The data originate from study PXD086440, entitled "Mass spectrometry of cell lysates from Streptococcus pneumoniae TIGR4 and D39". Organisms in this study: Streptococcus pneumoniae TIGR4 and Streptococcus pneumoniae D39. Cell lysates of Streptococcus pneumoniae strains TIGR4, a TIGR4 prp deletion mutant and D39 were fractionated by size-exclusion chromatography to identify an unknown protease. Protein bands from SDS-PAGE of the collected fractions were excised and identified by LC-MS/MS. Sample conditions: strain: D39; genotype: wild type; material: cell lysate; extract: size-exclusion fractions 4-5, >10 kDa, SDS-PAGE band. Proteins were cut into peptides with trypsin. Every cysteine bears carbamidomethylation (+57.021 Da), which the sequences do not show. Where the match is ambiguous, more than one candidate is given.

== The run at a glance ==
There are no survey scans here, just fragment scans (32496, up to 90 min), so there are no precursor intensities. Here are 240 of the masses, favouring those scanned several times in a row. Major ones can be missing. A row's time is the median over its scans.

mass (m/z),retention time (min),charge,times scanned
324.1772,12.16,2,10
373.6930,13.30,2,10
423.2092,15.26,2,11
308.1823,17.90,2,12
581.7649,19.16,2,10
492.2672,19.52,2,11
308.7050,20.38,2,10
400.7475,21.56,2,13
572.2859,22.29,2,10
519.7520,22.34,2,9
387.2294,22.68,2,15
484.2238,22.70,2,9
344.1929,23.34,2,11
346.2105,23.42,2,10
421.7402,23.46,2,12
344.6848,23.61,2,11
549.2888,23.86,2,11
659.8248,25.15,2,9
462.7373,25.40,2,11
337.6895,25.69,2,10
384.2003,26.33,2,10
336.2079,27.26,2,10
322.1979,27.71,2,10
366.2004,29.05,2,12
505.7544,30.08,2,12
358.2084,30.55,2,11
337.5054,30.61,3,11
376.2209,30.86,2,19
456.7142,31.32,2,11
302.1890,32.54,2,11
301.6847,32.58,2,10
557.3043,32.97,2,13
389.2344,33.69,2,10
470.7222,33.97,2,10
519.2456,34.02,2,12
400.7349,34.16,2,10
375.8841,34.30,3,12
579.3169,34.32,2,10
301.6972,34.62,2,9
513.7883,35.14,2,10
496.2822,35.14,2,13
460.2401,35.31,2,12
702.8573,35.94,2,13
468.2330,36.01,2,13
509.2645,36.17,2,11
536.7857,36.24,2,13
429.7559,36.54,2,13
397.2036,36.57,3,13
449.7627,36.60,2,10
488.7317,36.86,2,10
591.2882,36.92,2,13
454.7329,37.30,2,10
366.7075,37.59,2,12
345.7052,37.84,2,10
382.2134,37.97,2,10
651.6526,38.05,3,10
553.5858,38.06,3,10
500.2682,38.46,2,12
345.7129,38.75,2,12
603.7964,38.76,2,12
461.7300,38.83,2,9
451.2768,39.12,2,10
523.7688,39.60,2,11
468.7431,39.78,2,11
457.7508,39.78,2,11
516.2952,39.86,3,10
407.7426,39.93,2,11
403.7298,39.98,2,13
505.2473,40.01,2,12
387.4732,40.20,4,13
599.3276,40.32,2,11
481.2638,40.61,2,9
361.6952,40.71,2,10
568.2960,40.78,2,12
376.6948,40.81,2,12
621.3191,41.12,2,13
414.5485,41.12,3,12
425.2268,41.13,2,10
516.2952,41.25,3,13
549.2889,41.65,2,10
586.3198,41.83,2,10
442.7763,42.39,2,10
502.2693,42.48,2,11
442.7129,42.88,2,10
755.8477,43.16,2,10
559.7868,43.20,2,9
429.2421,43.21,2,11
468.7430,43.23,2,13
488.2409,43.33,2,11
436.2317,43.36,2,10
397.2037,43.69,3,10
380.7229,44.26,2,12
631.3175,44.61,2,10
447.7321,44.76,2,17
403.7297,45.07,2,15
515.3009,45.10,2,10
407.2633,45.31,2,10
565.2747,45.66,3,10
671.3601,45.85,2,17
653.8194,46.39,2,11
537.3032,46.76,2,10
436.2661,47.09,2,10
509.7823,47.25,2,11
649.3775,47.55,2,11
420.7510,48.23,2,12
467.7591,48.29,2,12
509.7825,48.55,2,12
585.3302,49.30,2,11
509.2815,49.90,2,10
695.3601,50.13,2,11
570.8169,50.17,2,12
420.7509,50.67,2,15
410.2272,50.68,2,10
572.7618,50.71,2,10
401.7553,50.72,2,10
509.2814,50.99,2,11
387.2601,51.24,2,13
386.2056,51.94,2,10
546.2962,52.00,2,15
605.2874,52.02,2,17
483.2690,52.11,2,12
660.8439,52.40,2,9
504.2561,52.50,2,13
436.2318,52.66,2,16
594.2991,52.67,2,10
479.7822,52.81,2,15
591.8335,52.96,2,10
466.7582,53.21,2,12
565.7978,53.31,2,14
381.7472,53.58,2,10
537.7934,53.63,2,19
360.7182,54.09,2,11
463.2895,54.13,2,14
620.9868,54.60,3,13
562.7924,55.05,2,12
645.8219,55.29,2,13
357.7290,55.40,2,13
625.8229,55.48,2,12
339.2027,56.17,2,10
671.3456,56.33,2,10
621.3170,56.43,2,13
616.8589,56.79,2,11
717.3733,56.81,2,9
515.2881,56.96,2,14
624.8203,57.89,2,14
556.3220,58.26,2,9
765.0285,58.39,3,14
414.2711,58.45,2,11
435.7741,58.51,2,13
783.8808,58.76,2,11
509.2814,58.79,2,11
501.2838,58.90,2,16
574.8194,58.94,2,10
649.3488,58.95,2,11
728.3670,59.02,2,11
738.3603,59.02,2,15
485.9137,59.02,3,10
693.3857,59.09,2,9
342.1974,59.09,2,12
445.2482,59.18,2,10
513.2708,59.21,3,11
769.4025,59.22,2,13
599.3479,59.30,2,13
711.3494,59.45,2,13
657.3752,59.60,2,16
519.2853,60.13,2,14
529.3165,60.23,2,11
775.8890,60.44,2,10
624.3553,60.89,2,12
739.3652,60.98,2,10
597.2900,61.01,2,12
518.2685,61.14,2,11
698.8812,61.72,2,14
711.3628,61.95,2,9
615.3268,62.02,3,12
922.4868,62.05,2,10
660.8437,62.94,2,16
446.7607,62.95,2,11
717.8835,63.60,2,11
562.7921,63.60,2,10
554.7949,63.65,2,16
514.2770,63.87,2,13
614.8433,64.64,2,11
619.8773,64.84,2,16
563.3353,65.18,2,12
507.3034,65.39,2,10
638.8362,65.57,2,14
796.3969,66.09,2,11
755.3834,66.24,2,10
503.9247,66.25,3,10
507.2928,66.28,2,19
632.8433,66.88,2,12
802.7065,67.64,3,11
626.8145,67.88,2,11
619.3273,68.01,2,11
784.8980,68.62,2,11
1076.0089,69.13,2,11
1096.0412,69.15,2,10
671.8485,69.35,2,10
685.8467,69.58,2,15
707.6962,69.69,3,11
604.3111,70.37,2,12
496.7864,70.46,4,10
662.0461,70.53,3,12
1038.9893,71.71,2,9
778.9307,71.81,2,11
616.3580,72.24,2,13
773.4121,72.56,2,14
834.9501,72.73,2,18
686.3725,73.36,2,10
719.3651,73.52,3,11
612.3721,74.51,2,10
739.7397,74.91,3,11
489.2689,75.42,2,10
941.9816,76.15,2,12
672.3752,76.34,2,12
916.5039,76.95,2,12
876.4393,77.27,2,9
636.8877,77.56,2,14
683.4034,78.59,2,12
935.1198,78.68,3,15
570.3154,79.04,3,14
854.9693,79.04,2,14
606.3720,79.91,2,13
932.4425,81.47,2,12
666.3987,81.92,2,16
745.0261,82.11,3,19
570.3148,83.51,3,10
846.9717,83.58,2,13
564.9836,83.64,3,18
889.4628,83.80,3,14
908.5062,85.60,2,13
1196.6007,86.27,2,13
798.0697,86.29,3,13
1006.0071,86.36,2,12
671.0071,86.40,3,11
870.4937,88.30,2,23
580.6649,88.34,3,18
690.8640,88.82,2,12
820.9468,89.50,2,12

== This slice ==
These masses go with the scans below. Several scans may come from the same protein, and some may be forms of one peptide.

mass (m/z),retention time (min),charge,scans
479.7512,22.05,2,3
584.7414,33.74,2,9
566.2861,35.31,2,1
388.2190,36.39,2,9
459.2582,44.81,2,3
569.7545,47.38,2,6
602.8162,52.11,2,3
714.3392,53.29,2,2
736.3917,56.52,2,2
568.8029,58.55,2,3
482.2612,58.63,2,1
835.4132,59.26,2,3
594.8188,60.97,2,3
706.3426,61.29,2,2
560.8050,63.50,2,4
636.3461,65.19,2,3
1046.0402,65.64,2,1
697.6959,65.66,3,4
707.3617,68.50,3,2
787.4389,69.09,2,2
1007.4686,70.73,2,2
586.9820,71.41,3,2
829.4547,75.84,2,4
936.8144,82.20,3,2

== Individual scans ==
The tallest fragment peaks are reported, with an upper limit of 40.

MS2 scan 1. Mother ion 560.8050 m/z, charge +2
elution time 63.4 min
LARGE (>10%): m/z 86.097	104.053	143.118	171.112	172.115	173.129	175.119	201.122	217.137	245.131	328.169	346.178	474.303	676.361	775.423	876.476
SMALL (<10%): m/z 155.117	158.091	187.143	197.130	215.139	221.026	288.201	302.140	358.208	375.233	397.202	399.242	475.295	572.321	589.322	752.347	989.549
Potential peptides:
#1 MLTVSDVSLR: very strong, 99%
Protein: ABC transporter, ATP-binding protein (SPD_2057, A0A0H2ZME2)
Matched peaks: 86.097 is imm(L/I); 104.053 is imm(M); 158.091 is y1-NH3; 173.129 is internal TV-CO; 175.119 is y1; 187.143 is internal LT-CO; 197.130 is internal LT-H2O; 201.122 is internal TV; 215.139 is internal LT; 217.137 is a2; 245.131 is b2; 288.201 is y2; 328.169 is b3-H2O; 346.178 is b3; 358.208 is y3-NH3; 375.233 is y3; 474.303 is y4; 589.322 is y5; 676.361 is y6; 775.423 is y7; 876.476 is y8; 989.549 is y9

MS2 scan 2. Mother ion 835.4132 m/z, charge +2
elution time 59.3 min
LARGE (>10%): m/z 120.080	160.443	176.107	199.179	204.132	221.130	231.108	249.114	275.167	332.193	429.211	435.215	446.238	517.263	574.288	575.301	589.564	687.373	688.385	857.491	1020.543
Potential peptides:
#1 FTEGNTYGLIGANGAGK: very strong, 99%
Protein: ABC transporter, ATP-binding protein (SPD_2057, A0A0H2ZME2)
Matched peaks: 120.080 is imm(F); 204.132 is y2; 221.130 is a2; 231.108 is b2-H2O; 275.167 is y3; 332.193 is y4; 429.211 is y5-NH3; 446.238 is y5; 517.263 is y6; 574.288 is y7; 687.373 is y8; 857.491 is y10; 1020.543 is y11

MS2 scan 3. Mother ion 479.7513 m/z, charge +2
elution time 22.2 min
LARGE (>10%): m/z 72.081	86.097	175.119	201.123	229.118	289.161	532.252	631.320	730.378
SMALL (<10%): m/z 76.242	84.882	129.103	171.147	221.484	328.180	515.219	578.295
Potential peptides:
#1 DLVVNENR: very strong, 99%
Protein: Sugar ABC transporter, ATP-binding protein (SP_0846, A0A0H2UPF8)
Matched peaks: 72.081 is imm(V); 86.097 is imm(L/I); 175.119 is y1; 201.123 is a2; 229.118 is b2; 289.161 is y2; 515.219 is y4-NH3; 532.252 is y4; 631.320 is y5; 730.378 is y6

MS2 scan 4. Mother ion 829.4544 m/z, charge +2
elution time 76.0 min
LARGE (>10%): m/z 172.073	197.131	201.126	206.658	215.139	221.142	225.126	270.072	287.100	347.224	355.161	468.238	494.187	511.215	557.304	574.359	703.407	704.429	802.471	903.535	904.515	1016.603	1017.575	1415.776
Potential peptides:
#1 EIGNDLLTVENLTVK: strong, 90%
Protein: ABC transporter, ATP-binding protein (SPD_2057, A0A0H2ZME2)
Matched peaks: 172.073 is internal GN; 201.126 is internal TV; 215.139 is a2; 225.126 is b2-H2O; 287.100 is internal GND; 511.215 is b5-H2O; 574.359 is y5; 703.407 is y6; 802.471 is y7; 1016.603 is y9; 1415.776 is y13

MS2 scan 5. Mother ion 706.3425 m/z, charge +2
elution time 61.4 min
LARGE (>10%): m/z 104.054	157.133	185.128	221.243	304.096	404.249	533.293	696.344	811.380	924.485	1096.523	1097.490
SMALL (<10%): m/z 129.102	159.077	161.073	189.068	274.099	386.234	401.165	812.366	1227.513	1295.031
Potential peptides:
#1 AIMGDIDYEGTVK: very strong, 99%
Protein: ABC transporter, ATP-binding protein (SPD_2057, A0A0H2ZME2)
Matched peaks: 104.054 is imm(M); 129.102 is y1-H2O; 157.133 is a2; 159.077 is internal GT; 161.073 is internal MG-CO; 185.128 is b2; 189.068 is internal MG; 304.096 is internal MGD; 386.234 is y4-H2O; 401.165 is internal GDID; 404.249 is y4; 533.293 is y5; 696.344 is y6; 811.380 is y7; 1096.523 is y10

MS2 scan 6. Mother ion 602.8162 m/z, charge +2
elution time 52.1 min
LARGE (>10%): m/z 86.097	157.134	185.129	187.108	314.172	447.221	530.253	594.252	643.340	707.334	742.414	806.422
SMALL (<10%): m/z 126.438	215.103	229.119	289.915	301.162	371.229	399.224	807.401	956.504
Potential peptides:
#1 AIDVVIM(ox)GNEK: very strong, 99%
Protein: ABC transporter, ATP-binding protein (SPD_2057, A0A0H2ZME2)
Matched peaks: 86.097 is imm(L/I); 157.134 is a2; 185.129 is b2; 187.108 is internal DV-CO; 215.103 is internal DV; 229.119 is internal ID; 314.172 is internal DVV; 371.229 is a4; 399.224 is b4; 447.221 is y4; 594.252 is y5; 643.340 is y6-CH4SO; 707.334 is y6; 742.414 is y7-CH4SO; 806.422 is y7; 956.504 is y9-CH4SO

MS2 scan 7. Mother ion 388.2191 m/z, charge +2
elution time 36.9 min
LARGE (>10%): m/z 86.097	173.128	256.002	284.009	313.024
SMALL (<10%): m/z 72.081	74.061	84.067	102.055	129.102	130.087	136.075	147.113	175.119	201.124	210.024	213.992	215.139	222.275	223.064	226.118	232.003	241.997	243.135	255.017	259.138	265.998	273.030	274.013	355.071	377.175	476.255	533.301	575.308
Potential peptides:
#1 SIVVSDR: strong, 90%
Protein: Transcriptional regulator, putative (SPD_0588, A0A0H2ZQ29)
Matched peaks: 72.081 is imm(V); 86.097 is imm(L/I); 173.128 is a2; 175.119 is y1; 201.124 is b2; 377.175 is y3; 476.255 is y4; 575.308 is y5

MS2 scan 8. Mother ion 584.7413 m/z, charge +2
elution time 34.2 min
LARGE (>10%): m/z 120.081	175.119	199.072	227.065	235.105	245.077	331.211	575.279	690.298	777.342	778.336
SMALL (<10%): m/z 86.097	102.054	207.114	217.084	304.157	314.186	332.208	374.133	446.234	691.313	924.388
Potential peptides:
#1 EDFSDEDGVR: very strong, 99%
Protein: ABC transporter, ATP-binding protein (SPD_2057, A0A0H2ZME2)
Matched peaks: 102.054 is a1; 120.081 is imm(F); 175.119 is y1; 217.084 is a2; 227.065 is b2-H2O; 245.077 is b2; 314.186 is y3-NH3; 331.211 is y3; 374.133 is b3-H2O; 446.234 is y4; 575.279 is y5; 690.298 is y6; 777.342 is y7; 924.388 is y8

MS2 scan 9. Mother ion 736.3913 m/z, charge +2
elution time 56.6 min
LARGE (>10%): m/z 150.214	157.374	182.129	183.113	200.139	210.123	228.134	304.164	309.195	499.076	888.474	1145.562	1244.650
Potential peptides:
#1 QVVEQTQLLEER: strong, 90%
Protein: Transcriptional regulator, putative (SPD_0588, A0A0H2ZQ29)
Matched peaks: 200.139 is a2; 210.123 is b2-H2O; 228.134 is b2; 304.164 is y2; 309.195 is b3-H2O; 888.474 is y7; 1145.562 is y9; 1244.650 is y10

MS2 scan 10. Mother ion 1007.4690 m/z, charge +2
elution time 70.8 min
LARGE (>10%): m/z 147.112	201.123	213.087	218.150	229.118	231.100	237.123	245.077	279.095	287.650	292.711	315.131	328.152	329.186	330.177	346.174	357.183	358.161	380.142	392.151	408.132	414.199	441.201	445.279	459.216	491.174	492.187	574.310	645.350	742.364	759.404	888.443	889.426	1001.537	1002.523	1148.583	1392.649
Potential peptides:
#1 IDETYDEFLENAEVQAK: very strong, 99%
Protein: ABC transporter, ATP-binding protein (SPD_2057, A0A0H2ZME2)
Matched peaks: 147.112 is y1; 201.123 is a2; 218.150 is y2; 229.118 is b2; 245.077 is internal DE; 315.131 is internal ENA; 329.186 is y3-NH3; 358.161 is b3; 380.142 is internal TYD; 414.199 is internal NAEV; 441.201 is b4-H2O; 445.279 is y4; 459.216 is b4; 574.310 is y5; 645.350 is y6; 742.364 is y7-NH3; 759.404 is y7; 888.443 is y8; 1001.537 is y9; 1148.583 is y10; 1392.649 is y12

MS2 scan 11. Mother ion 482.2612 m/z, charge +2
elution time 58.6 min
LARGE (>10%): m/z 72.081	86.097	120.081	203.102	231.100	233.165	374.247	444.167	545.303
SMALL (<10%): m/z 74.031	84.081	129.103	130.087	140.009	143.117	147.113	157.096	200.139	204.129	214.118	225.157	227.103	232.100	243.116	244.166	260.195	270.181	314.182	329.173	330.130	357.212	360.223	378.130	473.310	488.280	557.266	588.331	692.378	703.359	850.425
Potential peptides:
#1 LFDDVNIK: very strong, 99%
Protein: ABC transporter, ATP-binding protein (SPD_2057, A0A0H2ZME2)
Matched peaks: 72.081 is imm(V); 84.081 is imm(K-NH3); 86.097 is imm(L/I); 120.081 is imm(F); 129.103 is y1-H2O; 130.087 is y1-NH3; 147.113 is y1; 214.118 is internal VN; 233.165 is a2; 260.195 is y2; 330.130 is internal DDV; 357.212 is y3-NH3; 374.247 is y3; 378.130 is internal FDD; 473.310 is y4; 588.331 is y5; 703.359 is y6; 850.425 is y7
Likely co-fragmented peptide: VGLFGGAGVGK (2+, m/z 481.28): 157.096 is b2; 270.181 is b3; 360.223 is y4; 488.280 is y6; 545.303 is y7

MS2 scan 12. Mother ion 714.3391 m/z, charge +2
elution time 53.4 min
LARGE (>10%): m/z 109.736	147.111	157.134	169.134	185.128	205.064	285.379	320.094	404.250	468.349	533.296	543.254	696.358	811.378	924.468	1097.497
Compared with scan 5, this peptide measures about 15.99 Da heavier. Shared peaks include scan 5's b2, y4, y5, y6 and y7.
Potential peptides:
#1 AIM(ox)GDIDYEGTVK: very strong, 99%
Protein: ABC transporter, ATP-binding protein (SPD_2057, A0A0H2ZME2)
Matched peaks: 147.111 is y1; 157.134 is a2; 185.128 is b2; 205.064 is internal M(ox)G; 404.250 is y4; 533.296 is y5; 696.358 is y6; 811.378 is y7; 924.468 is y8

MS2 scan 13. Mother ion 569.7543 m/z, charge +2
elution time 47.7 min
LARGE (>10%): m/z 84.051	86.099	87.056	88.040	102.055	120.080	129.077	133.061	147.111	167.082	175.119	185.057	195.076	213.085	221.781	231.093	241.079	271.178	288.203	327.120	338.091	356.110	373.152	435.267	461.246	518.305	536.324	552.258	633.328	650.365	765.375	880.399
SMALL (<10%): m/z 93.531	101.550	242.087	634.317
Potential peptides:
#1 EEDDNTFLR: very strong, 99%
Protein: ABC transporter, ATP-binding protein (SPD_2057, A0A0H2ZME2)
Matched peaks: 86.099 is imm(L/I); 87.056 is imm(N); 88.040 is imm(D); 102.055 is a1; 120.080 is imm(F); 175.119 is y1; 241.079 is b2-H2O; 271.178 is y2-NH3; 288.203 is y2; 356.110 is b3-H2O; 435.267 is y3; 518.305 is y4-H2O; 536.324 is y4; 633.328 is y5-NH3; 650.365 is y5; 765.375 is y6; 880.399 is y7

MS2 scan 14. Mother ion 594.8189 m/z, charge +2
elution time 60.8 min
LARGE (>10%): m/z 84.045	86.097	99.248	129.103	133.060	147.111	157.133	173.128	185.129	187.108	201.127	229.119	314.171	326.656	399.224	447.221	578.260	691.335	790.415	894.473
Compared with scan 6, this peptide measures about 15.99 Da lighter. Recurring here: scan 6's b2, b4 and y4. Shifted by that mass: scan 6's y5 to 578.260, y6 to 691.335, y7 to 790.415.
Potential peptides:
#1 AIDVVIMGNEK: very strong, 99%
Protein: ABC transporter, ATP-binding protein (SPD_2057, A0A0H2ZME2)
Matched peaks: 84.045 is imm(E-H2O); 86.097 is imm(L/I); 129.103 is y1-H2O; 147.111 is y1; 157.133 is a2; 185.129 is b2; 229.119 is internal ID; 314.171 is internal DVV; 399.224 is b4; 447.221 is y4; 578.260 is y5; 691.335 is y6; 790.415 is y7

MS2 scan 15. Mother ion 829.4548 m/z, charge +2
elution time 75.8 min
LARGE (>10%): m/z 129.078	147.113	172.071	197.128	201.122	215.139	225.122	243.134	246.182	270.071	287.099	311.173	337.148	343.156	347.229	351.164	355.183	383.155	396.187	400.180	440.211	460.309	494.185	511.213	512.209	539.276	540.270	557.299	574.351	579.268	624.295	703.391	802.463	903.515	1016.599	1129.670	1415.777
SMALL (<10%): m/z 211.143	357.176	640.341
The same precursor as scan 4 and at about the same time. Recurring here: that scan's y5, y6, y7, y9 and y13.
Potential peptides:
#1 EIGNDLLTVENLTVK: very strong, 99%
Protein: ABC transporter, ATP-binding protein (SPD_2057, A0A0H2ZME2)
Matched peaks: 147.113 is y1; 172.071 is internal GN; 201.122 is internal TV; 215.139 is a2; 225.122 is b2-H2O; 243.134 is b2; 246.182 is y2; 287.099 is internal GND; 347.229 is y3; 357.176 is internal ENL; 396.187 is b4-H2O; 400.180 is internal IGND; 460.309 is y4; 511.213 is b5-H2O; 574.351 is y5; 624.295 is b6-H2O; 703.391 is y6; 802.463 is y7; 903.515 is y8; 1016.599 is y9; 1129.670 is y10; 1415.777 is y13

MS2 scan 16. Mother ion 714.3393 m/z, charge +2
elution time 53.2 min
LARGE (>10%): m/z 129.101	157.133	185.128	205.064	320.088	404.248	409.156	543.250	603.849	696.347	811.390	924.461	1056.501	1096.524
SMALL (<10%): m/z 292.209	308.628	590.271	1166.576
The same precursor as scan 12 and at about the same time. Recurring here: scan 12's b2, y4, y6, y7 and y8.
Potential peptides:
#1 AIM(ox)GDIDYEGTVK: very strong, 99%
Protein: ABC transporter, ATP-binding protein (SPD_2057, A0A0H2ZME2)
Matched peaks: 129.101 is y1-H2O; 157.133 is a2; 185.128 is b2; 205.064 is internal M(ox)G; 320.088 is internal M(ox)GD; 404.248 is y4; 696.347 is y6; 811.390 is y7; 924.461 is y8; 1096.524 is y10

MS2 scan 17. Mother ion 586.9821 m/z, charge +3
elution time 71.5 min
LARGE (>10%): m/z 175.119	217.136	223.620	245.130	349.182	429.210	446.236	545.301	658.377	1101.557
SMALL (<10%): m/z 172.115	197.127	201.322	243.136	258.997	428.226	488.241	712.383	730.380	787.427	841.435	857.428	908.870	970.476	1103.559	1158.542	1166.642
Potential peptides:
#1 MLDKIELEEIVPSSR: very strong, 99%
Protein: ABC transporter, ATP-binding protein (SPD_2057, A0A0H2ZME2)
Matched peaks: 175.119 is y1; 197.127 is internal VP; 217.136 is a2; 223.620 is y4(2+); 245.130 is b2; 349.182 is y3; 428.226 is y4-H2O; 429.210 is y4-NH3; 446.236 is y4; 545.301 is y5; 658.377 is y6; 730.380 is b6; 787.427 is y7; 1101.557 is b9

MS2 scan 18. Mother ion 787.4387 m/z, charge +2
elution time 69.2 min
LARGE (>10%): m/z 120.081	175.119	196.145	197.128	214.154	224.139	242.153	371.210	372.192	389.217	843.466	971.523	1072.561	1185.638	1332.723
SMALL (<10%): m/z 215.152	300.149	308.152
Potential peptides:
#1 QLFITQPSLSNAVR: strong, 90%
Protein: Transcriptional regulator, putative (SPD_0588, A0A0H2ZQ29)
Matched peaks: 120.081 is imm(F); 175.119 is y1; 214.154 is a2; 224.139 is b2-H2O; 242.153 is b2; 371.210 is b3-H2O; 372.192 is b3-NH3; 389.217 is b3; 843.466 is y8; 971.523 is y9; 1332.723 is y12

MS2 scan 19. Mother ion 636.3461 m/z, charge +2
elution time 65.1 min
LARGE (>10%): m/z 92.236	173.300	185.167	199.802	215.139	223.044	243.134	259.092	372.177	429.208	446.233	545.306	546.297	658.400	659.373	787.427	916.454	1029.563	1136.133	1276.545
Compared with scan 17, the neutral mass is about 487.25 Da lighter. The peaks in common include scan 17's y4, y5 and y7. Moved by the same mass: scan 17's b6 to 243.134 (b2 here).
Potential peptides:
#1 IELEEIVPSSR: very strong, 98%
Protein: ABC transporter, ATP-binding protein (SPD_2057, A0A0H2ZME2)
Matched peaks: 215.139 is a2; 243.134 is b2; 259.092 is internal EE; 372.177 is internal ELE; 429.208 is y4-NH3; 446.233 is y4; 545.306 is y5; 658.400 is y6; 787.427 is y7; 1029.563 is y9

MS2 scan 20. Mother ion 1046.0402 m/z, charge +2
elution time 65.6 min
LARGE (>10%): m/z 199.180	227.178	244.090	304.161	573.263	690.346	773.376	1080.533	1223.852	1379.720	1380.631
Potential peptides:
#1 ILAGDIEPTTGHISLGPDER: strong, 90%
Protein: ABC transporter, ATP-binding protein (SPD_2057, A0A0H2ZME2)
Matched peaks: 199.180 is a2; 227.178 is b2; 244.090 is internal AGD; 304.161 is y2; 573.263 is y5; 690.346 is y13(2+); 773.376 is y7; 1080.533 is y10

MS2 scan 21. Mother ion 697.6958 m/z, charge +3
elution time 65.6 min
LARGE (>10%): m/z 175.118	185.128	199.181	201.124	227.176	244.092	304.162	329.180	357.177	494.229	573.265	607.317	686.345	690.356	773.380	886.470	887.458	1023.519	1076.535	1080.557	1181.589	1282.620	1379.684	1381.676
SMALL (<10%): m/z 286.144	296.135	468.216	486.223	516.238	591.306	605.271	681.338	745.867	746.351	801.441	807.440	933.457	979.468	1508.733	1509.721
The same neutral mass as scan 20, at another charge and at about the same time. Recurring here: that scan's b2, y2, y5, y7, y10 and y13(2+).
Potential peptides:
#1 ILAGDIEPTTGHISLGPDER: very strong, 99%
Protein: ABC transporter, ATP-binding protein (SPD_2057, A0A0H2ZME2)
Matched peaks: 175.118 is y1; 185.128 is internal LA; 199.181 is a2; 201.124 is internal IS; 227.176 is b2; 244.092 is internal AGD; 296.135 is internal TGH; 304.162 is y2; 357.177 is internal LAGD; 516.238 is y4; 573.265 is y5; 591.306 is y11(2+); 607.317 is internal PTTGHI; 681.338 is y13-H2O(2+); 686.345 is y6; 690.356 is y13(2+); 745.867 is y14-H2O(2+); 746.351 is y14-NH3(2+); 773.380 is y7; 886.470 is y8; 1023.519 is y9; 1080.557 is y10; 1181.589 is y11; 1282.620 is y12; 1379.684 is y13; 1508.733 is y14

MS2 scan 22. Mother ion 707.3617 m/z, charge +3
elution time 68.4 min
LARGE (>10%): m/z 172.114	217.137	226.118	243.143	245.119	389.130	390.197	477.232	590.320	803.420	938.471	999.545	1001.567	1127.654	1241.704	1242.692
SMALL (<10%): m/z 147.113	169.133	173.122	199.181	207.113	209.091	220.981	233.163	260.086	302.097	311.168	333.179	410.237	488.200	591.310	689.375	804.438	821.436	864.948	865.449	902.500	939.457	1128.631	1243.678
Potential peptides:
#1 MLFSGDEVNKPVNVLSGGEK: very strong, 99%
Protein: ABC transporter, ATP-binding protein (SPD_2057, A0A0H2ZME2)
Matched peaks: 147.113 is y1; 217.137 is a2; 260.086 is internal SGD; 302.097 is internal GDE; 333.179 is y3; 389.130 is internal SGDE; 390.197 is y4; 477.232 is y5; 590.320 is y6; 689.375 is y7; 803.420 is y8; 821.436 is y16(2+); 864.948 is y17(2+); 865.449 is y17(2+) isotope; 902.500 is y9; 938.471 is y18(2+); 999.545 is y10; 1127.654 is y11; 1241.704 is y12

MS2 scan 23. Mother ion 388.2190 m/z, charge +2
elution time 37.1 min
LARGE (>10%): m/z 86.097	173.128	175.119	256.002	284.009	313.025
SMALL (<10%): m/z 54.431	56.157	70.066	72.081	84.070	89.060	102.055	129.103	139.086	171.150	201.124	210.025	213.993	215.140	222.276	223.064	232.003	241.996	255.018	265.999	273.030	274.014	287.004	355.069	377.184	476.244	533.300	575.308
The same precursor as scan 7 and at about the same time. The peaks in common include that scan's b2, y1, y3, y4 and y5.
Potential peptides:
#1 SIVVSDR: strong, 95%
Protein: Transcriptional regulator, putative (SPD_0588, A0A0H2ZQ29)
Matched peaks: 72.081 is imm(V); 86.097 is imm(L/I); 173.128 is a2; 175.119 is y1; 201.124 is b2; 377.184 is y3; 476.244 is y4; 575.308 is y5

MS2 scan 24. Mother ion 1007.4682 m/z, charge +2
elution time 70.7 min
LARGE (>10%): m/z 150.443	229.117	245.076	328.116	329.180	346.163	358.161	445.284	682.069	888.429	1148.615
Same precursor as scan 10 and at about the same time. The peaks in common include that scan's b2, b3, y4 and y8.
Potential peptides:
#1 IDETYDEFLENAEVQAK: strong, 90%
Protein: ABC transporter, ATP-binding protein (SPD_2057, A0A0H2ZME2)
Matched peaks: 229.117 is b2; 245.076 is internal DE; 329.180 is y3-NH3; 358.161 is b3; 445.284 is y4; 888.429 is y8; 1148.615 is y10

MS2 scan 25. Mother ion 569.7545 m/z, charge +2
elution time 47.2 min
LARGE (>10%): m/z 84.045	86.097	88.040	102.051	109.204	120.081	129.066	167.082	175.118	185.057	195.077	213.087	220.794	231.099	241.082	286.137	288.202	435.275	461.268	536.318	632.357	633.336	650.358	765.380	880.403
The same precursor as scan 13 and at about the same time. Recurring here: scan 13's y1, y2, y3, y4, y5, y6 and y7.
Potential peptides:
#1 EEDDNTFLR: very strong, 99%
Protein: ABC transporter, ATP-binding protein (SPD_2057, A0A0H2ZME2)
Matched peaks: 84.045 is imm(E-H2O); 86.097 is imm(L/I); 88.040 is imm(D); 120.081 is imm(F); 175.118 is y1; 231.099 is a2; 241.082 is b2-H2O; 288.202 is y2; 435.275 is y3; 536.318 is y4; 632.357 is y5-H2O; 633.336 is y5-NH3; 650.358 is y5; 765.380 is y6; 880.403 is y7

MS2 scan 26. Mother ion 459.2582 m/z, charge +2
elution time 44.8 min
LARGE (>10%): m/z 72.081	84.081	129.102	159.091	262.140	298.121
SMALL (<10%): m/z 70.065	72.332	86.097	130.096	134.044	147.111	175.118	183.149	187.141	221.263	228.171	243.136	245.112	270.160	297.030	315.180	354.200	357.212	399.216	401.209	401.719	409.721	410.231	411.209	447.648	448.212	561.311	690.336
Potential peptides:
#1 VKELWKD: very strong, 99%
Protein: ABC transporter, ATP-binding protein (SPD_2057, A0A0H2ZME2)
Matched peaks: 72.081 is imm(V); 84.081 is imm(K-NH3); 86.097 is imm(L/I); 134.044 is y1; 159.091 is imm(W); 228.171 is b2; 245.112 is y2-NH3; 262.140 is y2; 357.212 is b3; 401.209 is y6-NH3(2+); 409.721 is y6(2+); 448.212 is y3; 561.311 is y4; 690.336 is y5

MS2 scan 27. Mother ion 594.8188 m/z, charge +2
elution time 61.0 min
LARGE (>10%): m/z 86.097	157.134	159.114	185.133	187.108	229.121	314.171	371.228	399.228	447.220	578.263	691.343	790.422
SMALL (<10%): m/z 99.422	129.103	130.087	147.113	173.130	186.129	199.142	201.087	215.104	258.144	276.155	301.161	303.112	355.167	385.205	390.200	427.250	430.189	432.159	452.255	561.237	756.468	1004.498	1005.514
Same precursor as scan 14 and at about the same time. Shared peaks include scan 14's b4, y1, y4, y5, y6 and y7.
Potential peptides:
#1 AIDVVIMGNEK: very strong, 99%
Protein: ABC transporter, ATP-binding protein (SPD_2057, A0A0H2ZME2)
Matched peaks: 86.097 is imm(L/I); 129.103 is y1-H2O; 130.087 is y1-NH3; 147.113 is y1; 157.134 is a2; 187.108 is internal DV-CO; 215.104 is internal DV; 229.121 is internal ID; 258.144 is y2-H2O; 276.155 is y2; 303.112 is internal MGN; 314.171 is internal DVV; 371.228 is a4; 390.200 is y3; 399.228 is b4; 430.189 is y4-NH3; 432.159 is internal MGNE; 447.220 is y4; 561.237 is y5-NH3; 578.263 is y5; 691.343 is y6; 790.422 is y7; 1004.498 is y9

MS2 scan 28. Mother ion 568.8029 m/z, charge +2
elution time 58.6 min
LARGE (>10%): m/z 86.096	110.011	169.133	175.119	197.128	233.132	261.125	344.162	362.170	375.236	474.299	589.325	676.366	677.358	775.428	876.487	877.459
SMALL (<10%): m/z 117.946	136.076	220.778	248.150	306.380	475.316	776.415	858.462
Against scan 1, the neutral mass is about 16.00 Da heavier. The peaks in common include that scan's y1, y3, y4, y5, y6, y7 and y8. Moved by the same mass: that scan's b2 to 261.125, b3 to 362.170.
Potential peptides:
#1 M(ox)LTVSDVSLR: very strong, 99%
Protein: ABC transporter, ATP-binding protein (SPD_2057, A0A0H2ZME2)
Matched peaks: 86.096 is imm(L/I); 175.119 is y1; 197.128 is b2-CH4SO; 233.132 is a2; 261.125 is b2; 344.162 is b3-H2O; 362.170 is b3; 375.236 is y3; 474.299 is y4; 589.325 is y5; 676.366 is y6; 775.428 is y7; 858.462 is y8-H2O; 876.487 is y8

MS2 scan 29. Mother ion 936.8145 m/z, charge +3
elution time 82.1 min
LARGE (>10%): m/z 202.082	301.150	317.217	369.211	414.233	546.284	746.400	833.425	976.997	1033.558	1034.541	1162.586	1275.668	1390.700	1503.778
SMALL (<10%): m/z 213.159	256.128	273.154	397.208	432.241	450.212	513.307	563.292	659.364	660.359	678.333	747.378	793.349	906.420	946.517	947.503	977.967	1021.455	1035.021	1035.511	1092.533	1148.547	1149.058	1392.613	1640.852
Potential peptides:
#1 SNVLVLDDPTNHLDLESISSLNDGLK: very strong, 99%
Protein: ABC transporter, ATP-binding protein (SPD_2057, A0A0H2ZME2)
Matched peaks: 202.082 is b2; 213.159 is internal VL; 273.154 is a3; 301.150 is b3; 317.217 is y3; 397.208 is b4-NH3; 414.233 is b4; 432.241 is y4; 513.307 is b5; 546.284 is y5; 563.292 is internal PTNHL; 659.364 is y6; 746.400 is y7; 833.425 is y8; 946.517 is y9; 976.997 is y18(2+); 1033.558 is y10; 1148.547 is y21(2+); 1149.058 is y21(2+) isotope; 1162.586 is y11; 1275.668 is y12; 1390.700 is y13; 1503.778 is y14; 1640.852 is y15

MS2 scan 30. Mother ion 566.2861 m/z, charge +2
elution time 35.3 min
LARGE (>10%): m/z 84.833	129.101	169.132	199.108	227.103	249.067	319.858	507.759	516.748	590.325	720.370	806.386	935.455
Potential peptides:
#1 VPESETVSQR: strong, 90%
Protein: Dihydroorotate dehydrogenase B (NAD(+)), electron transfer subunit (pyrK, Q8DQ38)
Matched peaks: 169.132 is a2; 199.108 is internal PE-CO; 227.103 is internal PE; 516.748 is y9(2+); 590.325 is y5; 806.386 is y7; 935.455 is y8

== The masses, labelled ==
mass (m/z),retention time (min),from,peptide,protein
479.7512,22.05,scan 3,DLVVNENR,"Sugar ABC transporter, ATP-binding protein (A0A0H2UPF8)"
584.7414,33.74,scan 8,EDFSDEDGVR,"ABC transporter, ATP-binding protein (A0A0H2ZME2)"
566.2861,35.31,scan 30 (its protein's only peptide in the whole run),VPESETVSQR,pyrK (rests on one peptide)
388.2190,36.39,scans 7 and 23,SIVVSDR,"Transcriptional regulator, putative (A0A0H2ZQ29)"
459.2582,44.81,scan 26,VKELWKD,"ABC transporter, ATP-binding protein (A0A0H2ZME2)"
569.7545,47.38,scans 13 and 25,EEDDNTFLR,"ABC transporter, ATP-binding protein (A0A0H2ZME2)"
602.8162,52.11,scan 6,AIDVVIM(ox)GNEK,"ABC transporter, ATP-binding protein (A0A0H2ZME2)"
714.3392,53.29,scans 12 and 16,AIM(ox)GDIDYEGTVK,"ABC transporter, ATP-binding protein (A0A0H2ZME2)"
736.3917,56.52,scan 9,QVVEQTQLLEER,"Transcriptional regulator, putative (A0A0H2ZQ29)"
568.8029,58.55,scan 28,M(ox)LTVSDVSLR,"ABC transporter, ATP-binding protein (A0A0H2ZME2)"
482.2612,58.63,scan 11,LFDDVNIK,"ABC transporter, ATP-binding protein (A0A0H2ZME2)"
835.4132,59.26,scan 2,FTEGNTYGLIGANGAGK,"ABC transporter, ATP-binding protein (A0A0H2ZME2)"
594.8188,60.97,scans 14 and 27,AIDVVIMGNEK,"ABC transporter, ATP-binding protein (A0A0H2ZME2)"
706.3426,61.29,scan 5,AIMGDIDYEGTVK,"ABC transporter, ATP-binding protein (A0A0H2ZME2)"
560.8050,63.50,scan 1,MLTVSDVSLR,"ABC transporter, ATP-binding protein (A0A0H2ZME2)"
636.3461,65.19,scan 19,IELEEIVPSSR,"ABC transporter, ATP-binding protein (A0A0H2ZME2)"
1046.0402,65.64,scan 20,ILAGDIEPTTGHISLGPDER,"ABC transporter, ATP-binding protein (A0A0H2ZME2)"
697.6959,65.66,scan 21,ILAGDIEPTTGHISLGPDER,"ABC transporter, ATP-binding protein (A0A0H2ZME2)"
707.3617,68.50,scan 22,MLFSGDEVNKPVNVLSGGEK,"ABC transporter, ATP-binding protein (A0A0H2ZME2)"
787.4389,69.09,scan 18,QLFITQPSLSNAVR,"Transcriptional regulator, putative (A0A0H2ZQ29)"
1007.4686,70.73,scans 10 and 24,IDETYDEFLENAEVQAK,"ABC transporter, ATP-binding protein (A0A0H2ZME2)"
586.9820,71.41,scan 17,MLDKIELEEIVPSSR,"ABC transporter, ATP-binding protein (A0A0H2ZME2)"
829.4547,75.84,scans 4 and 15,EIGNDLLTVENLTVK,"ABC transporter, ATP-binding protein (A0A0H2ZME2)"
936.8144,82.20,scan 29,SNVLVLDDPTNHLDLESISSLNDGLK,"ABC transporter, ATP-binding protein (A0A0H2ZME2)"

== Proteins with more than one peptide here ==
- Scans 1, 2, 4, 5, 6, 8, 10, 11, 12, 13, 14, 15, 16, 17, 19, 20, 21, 22, 24, 25, 26, 27, 28 and 29: 15 peptides of ABC transporter, ATP-binding protein (SPD_2057, A0A0H2ZME2). These scans cover residues 1-10, 16-40, 46-65, 81-91, 106-115, 288-302, 314-328, 364-376, 411-419, 425-444, 457-482 and 517-540 of its 540 residues.
- Scans 7, 9, 18 and 23: 3 peptides of Transcriptional regulator, putative (SPD_0588, A0A0H2ZQ29). These scans cover residues 44-57, 90-101 and 245-251 of its 322 residues.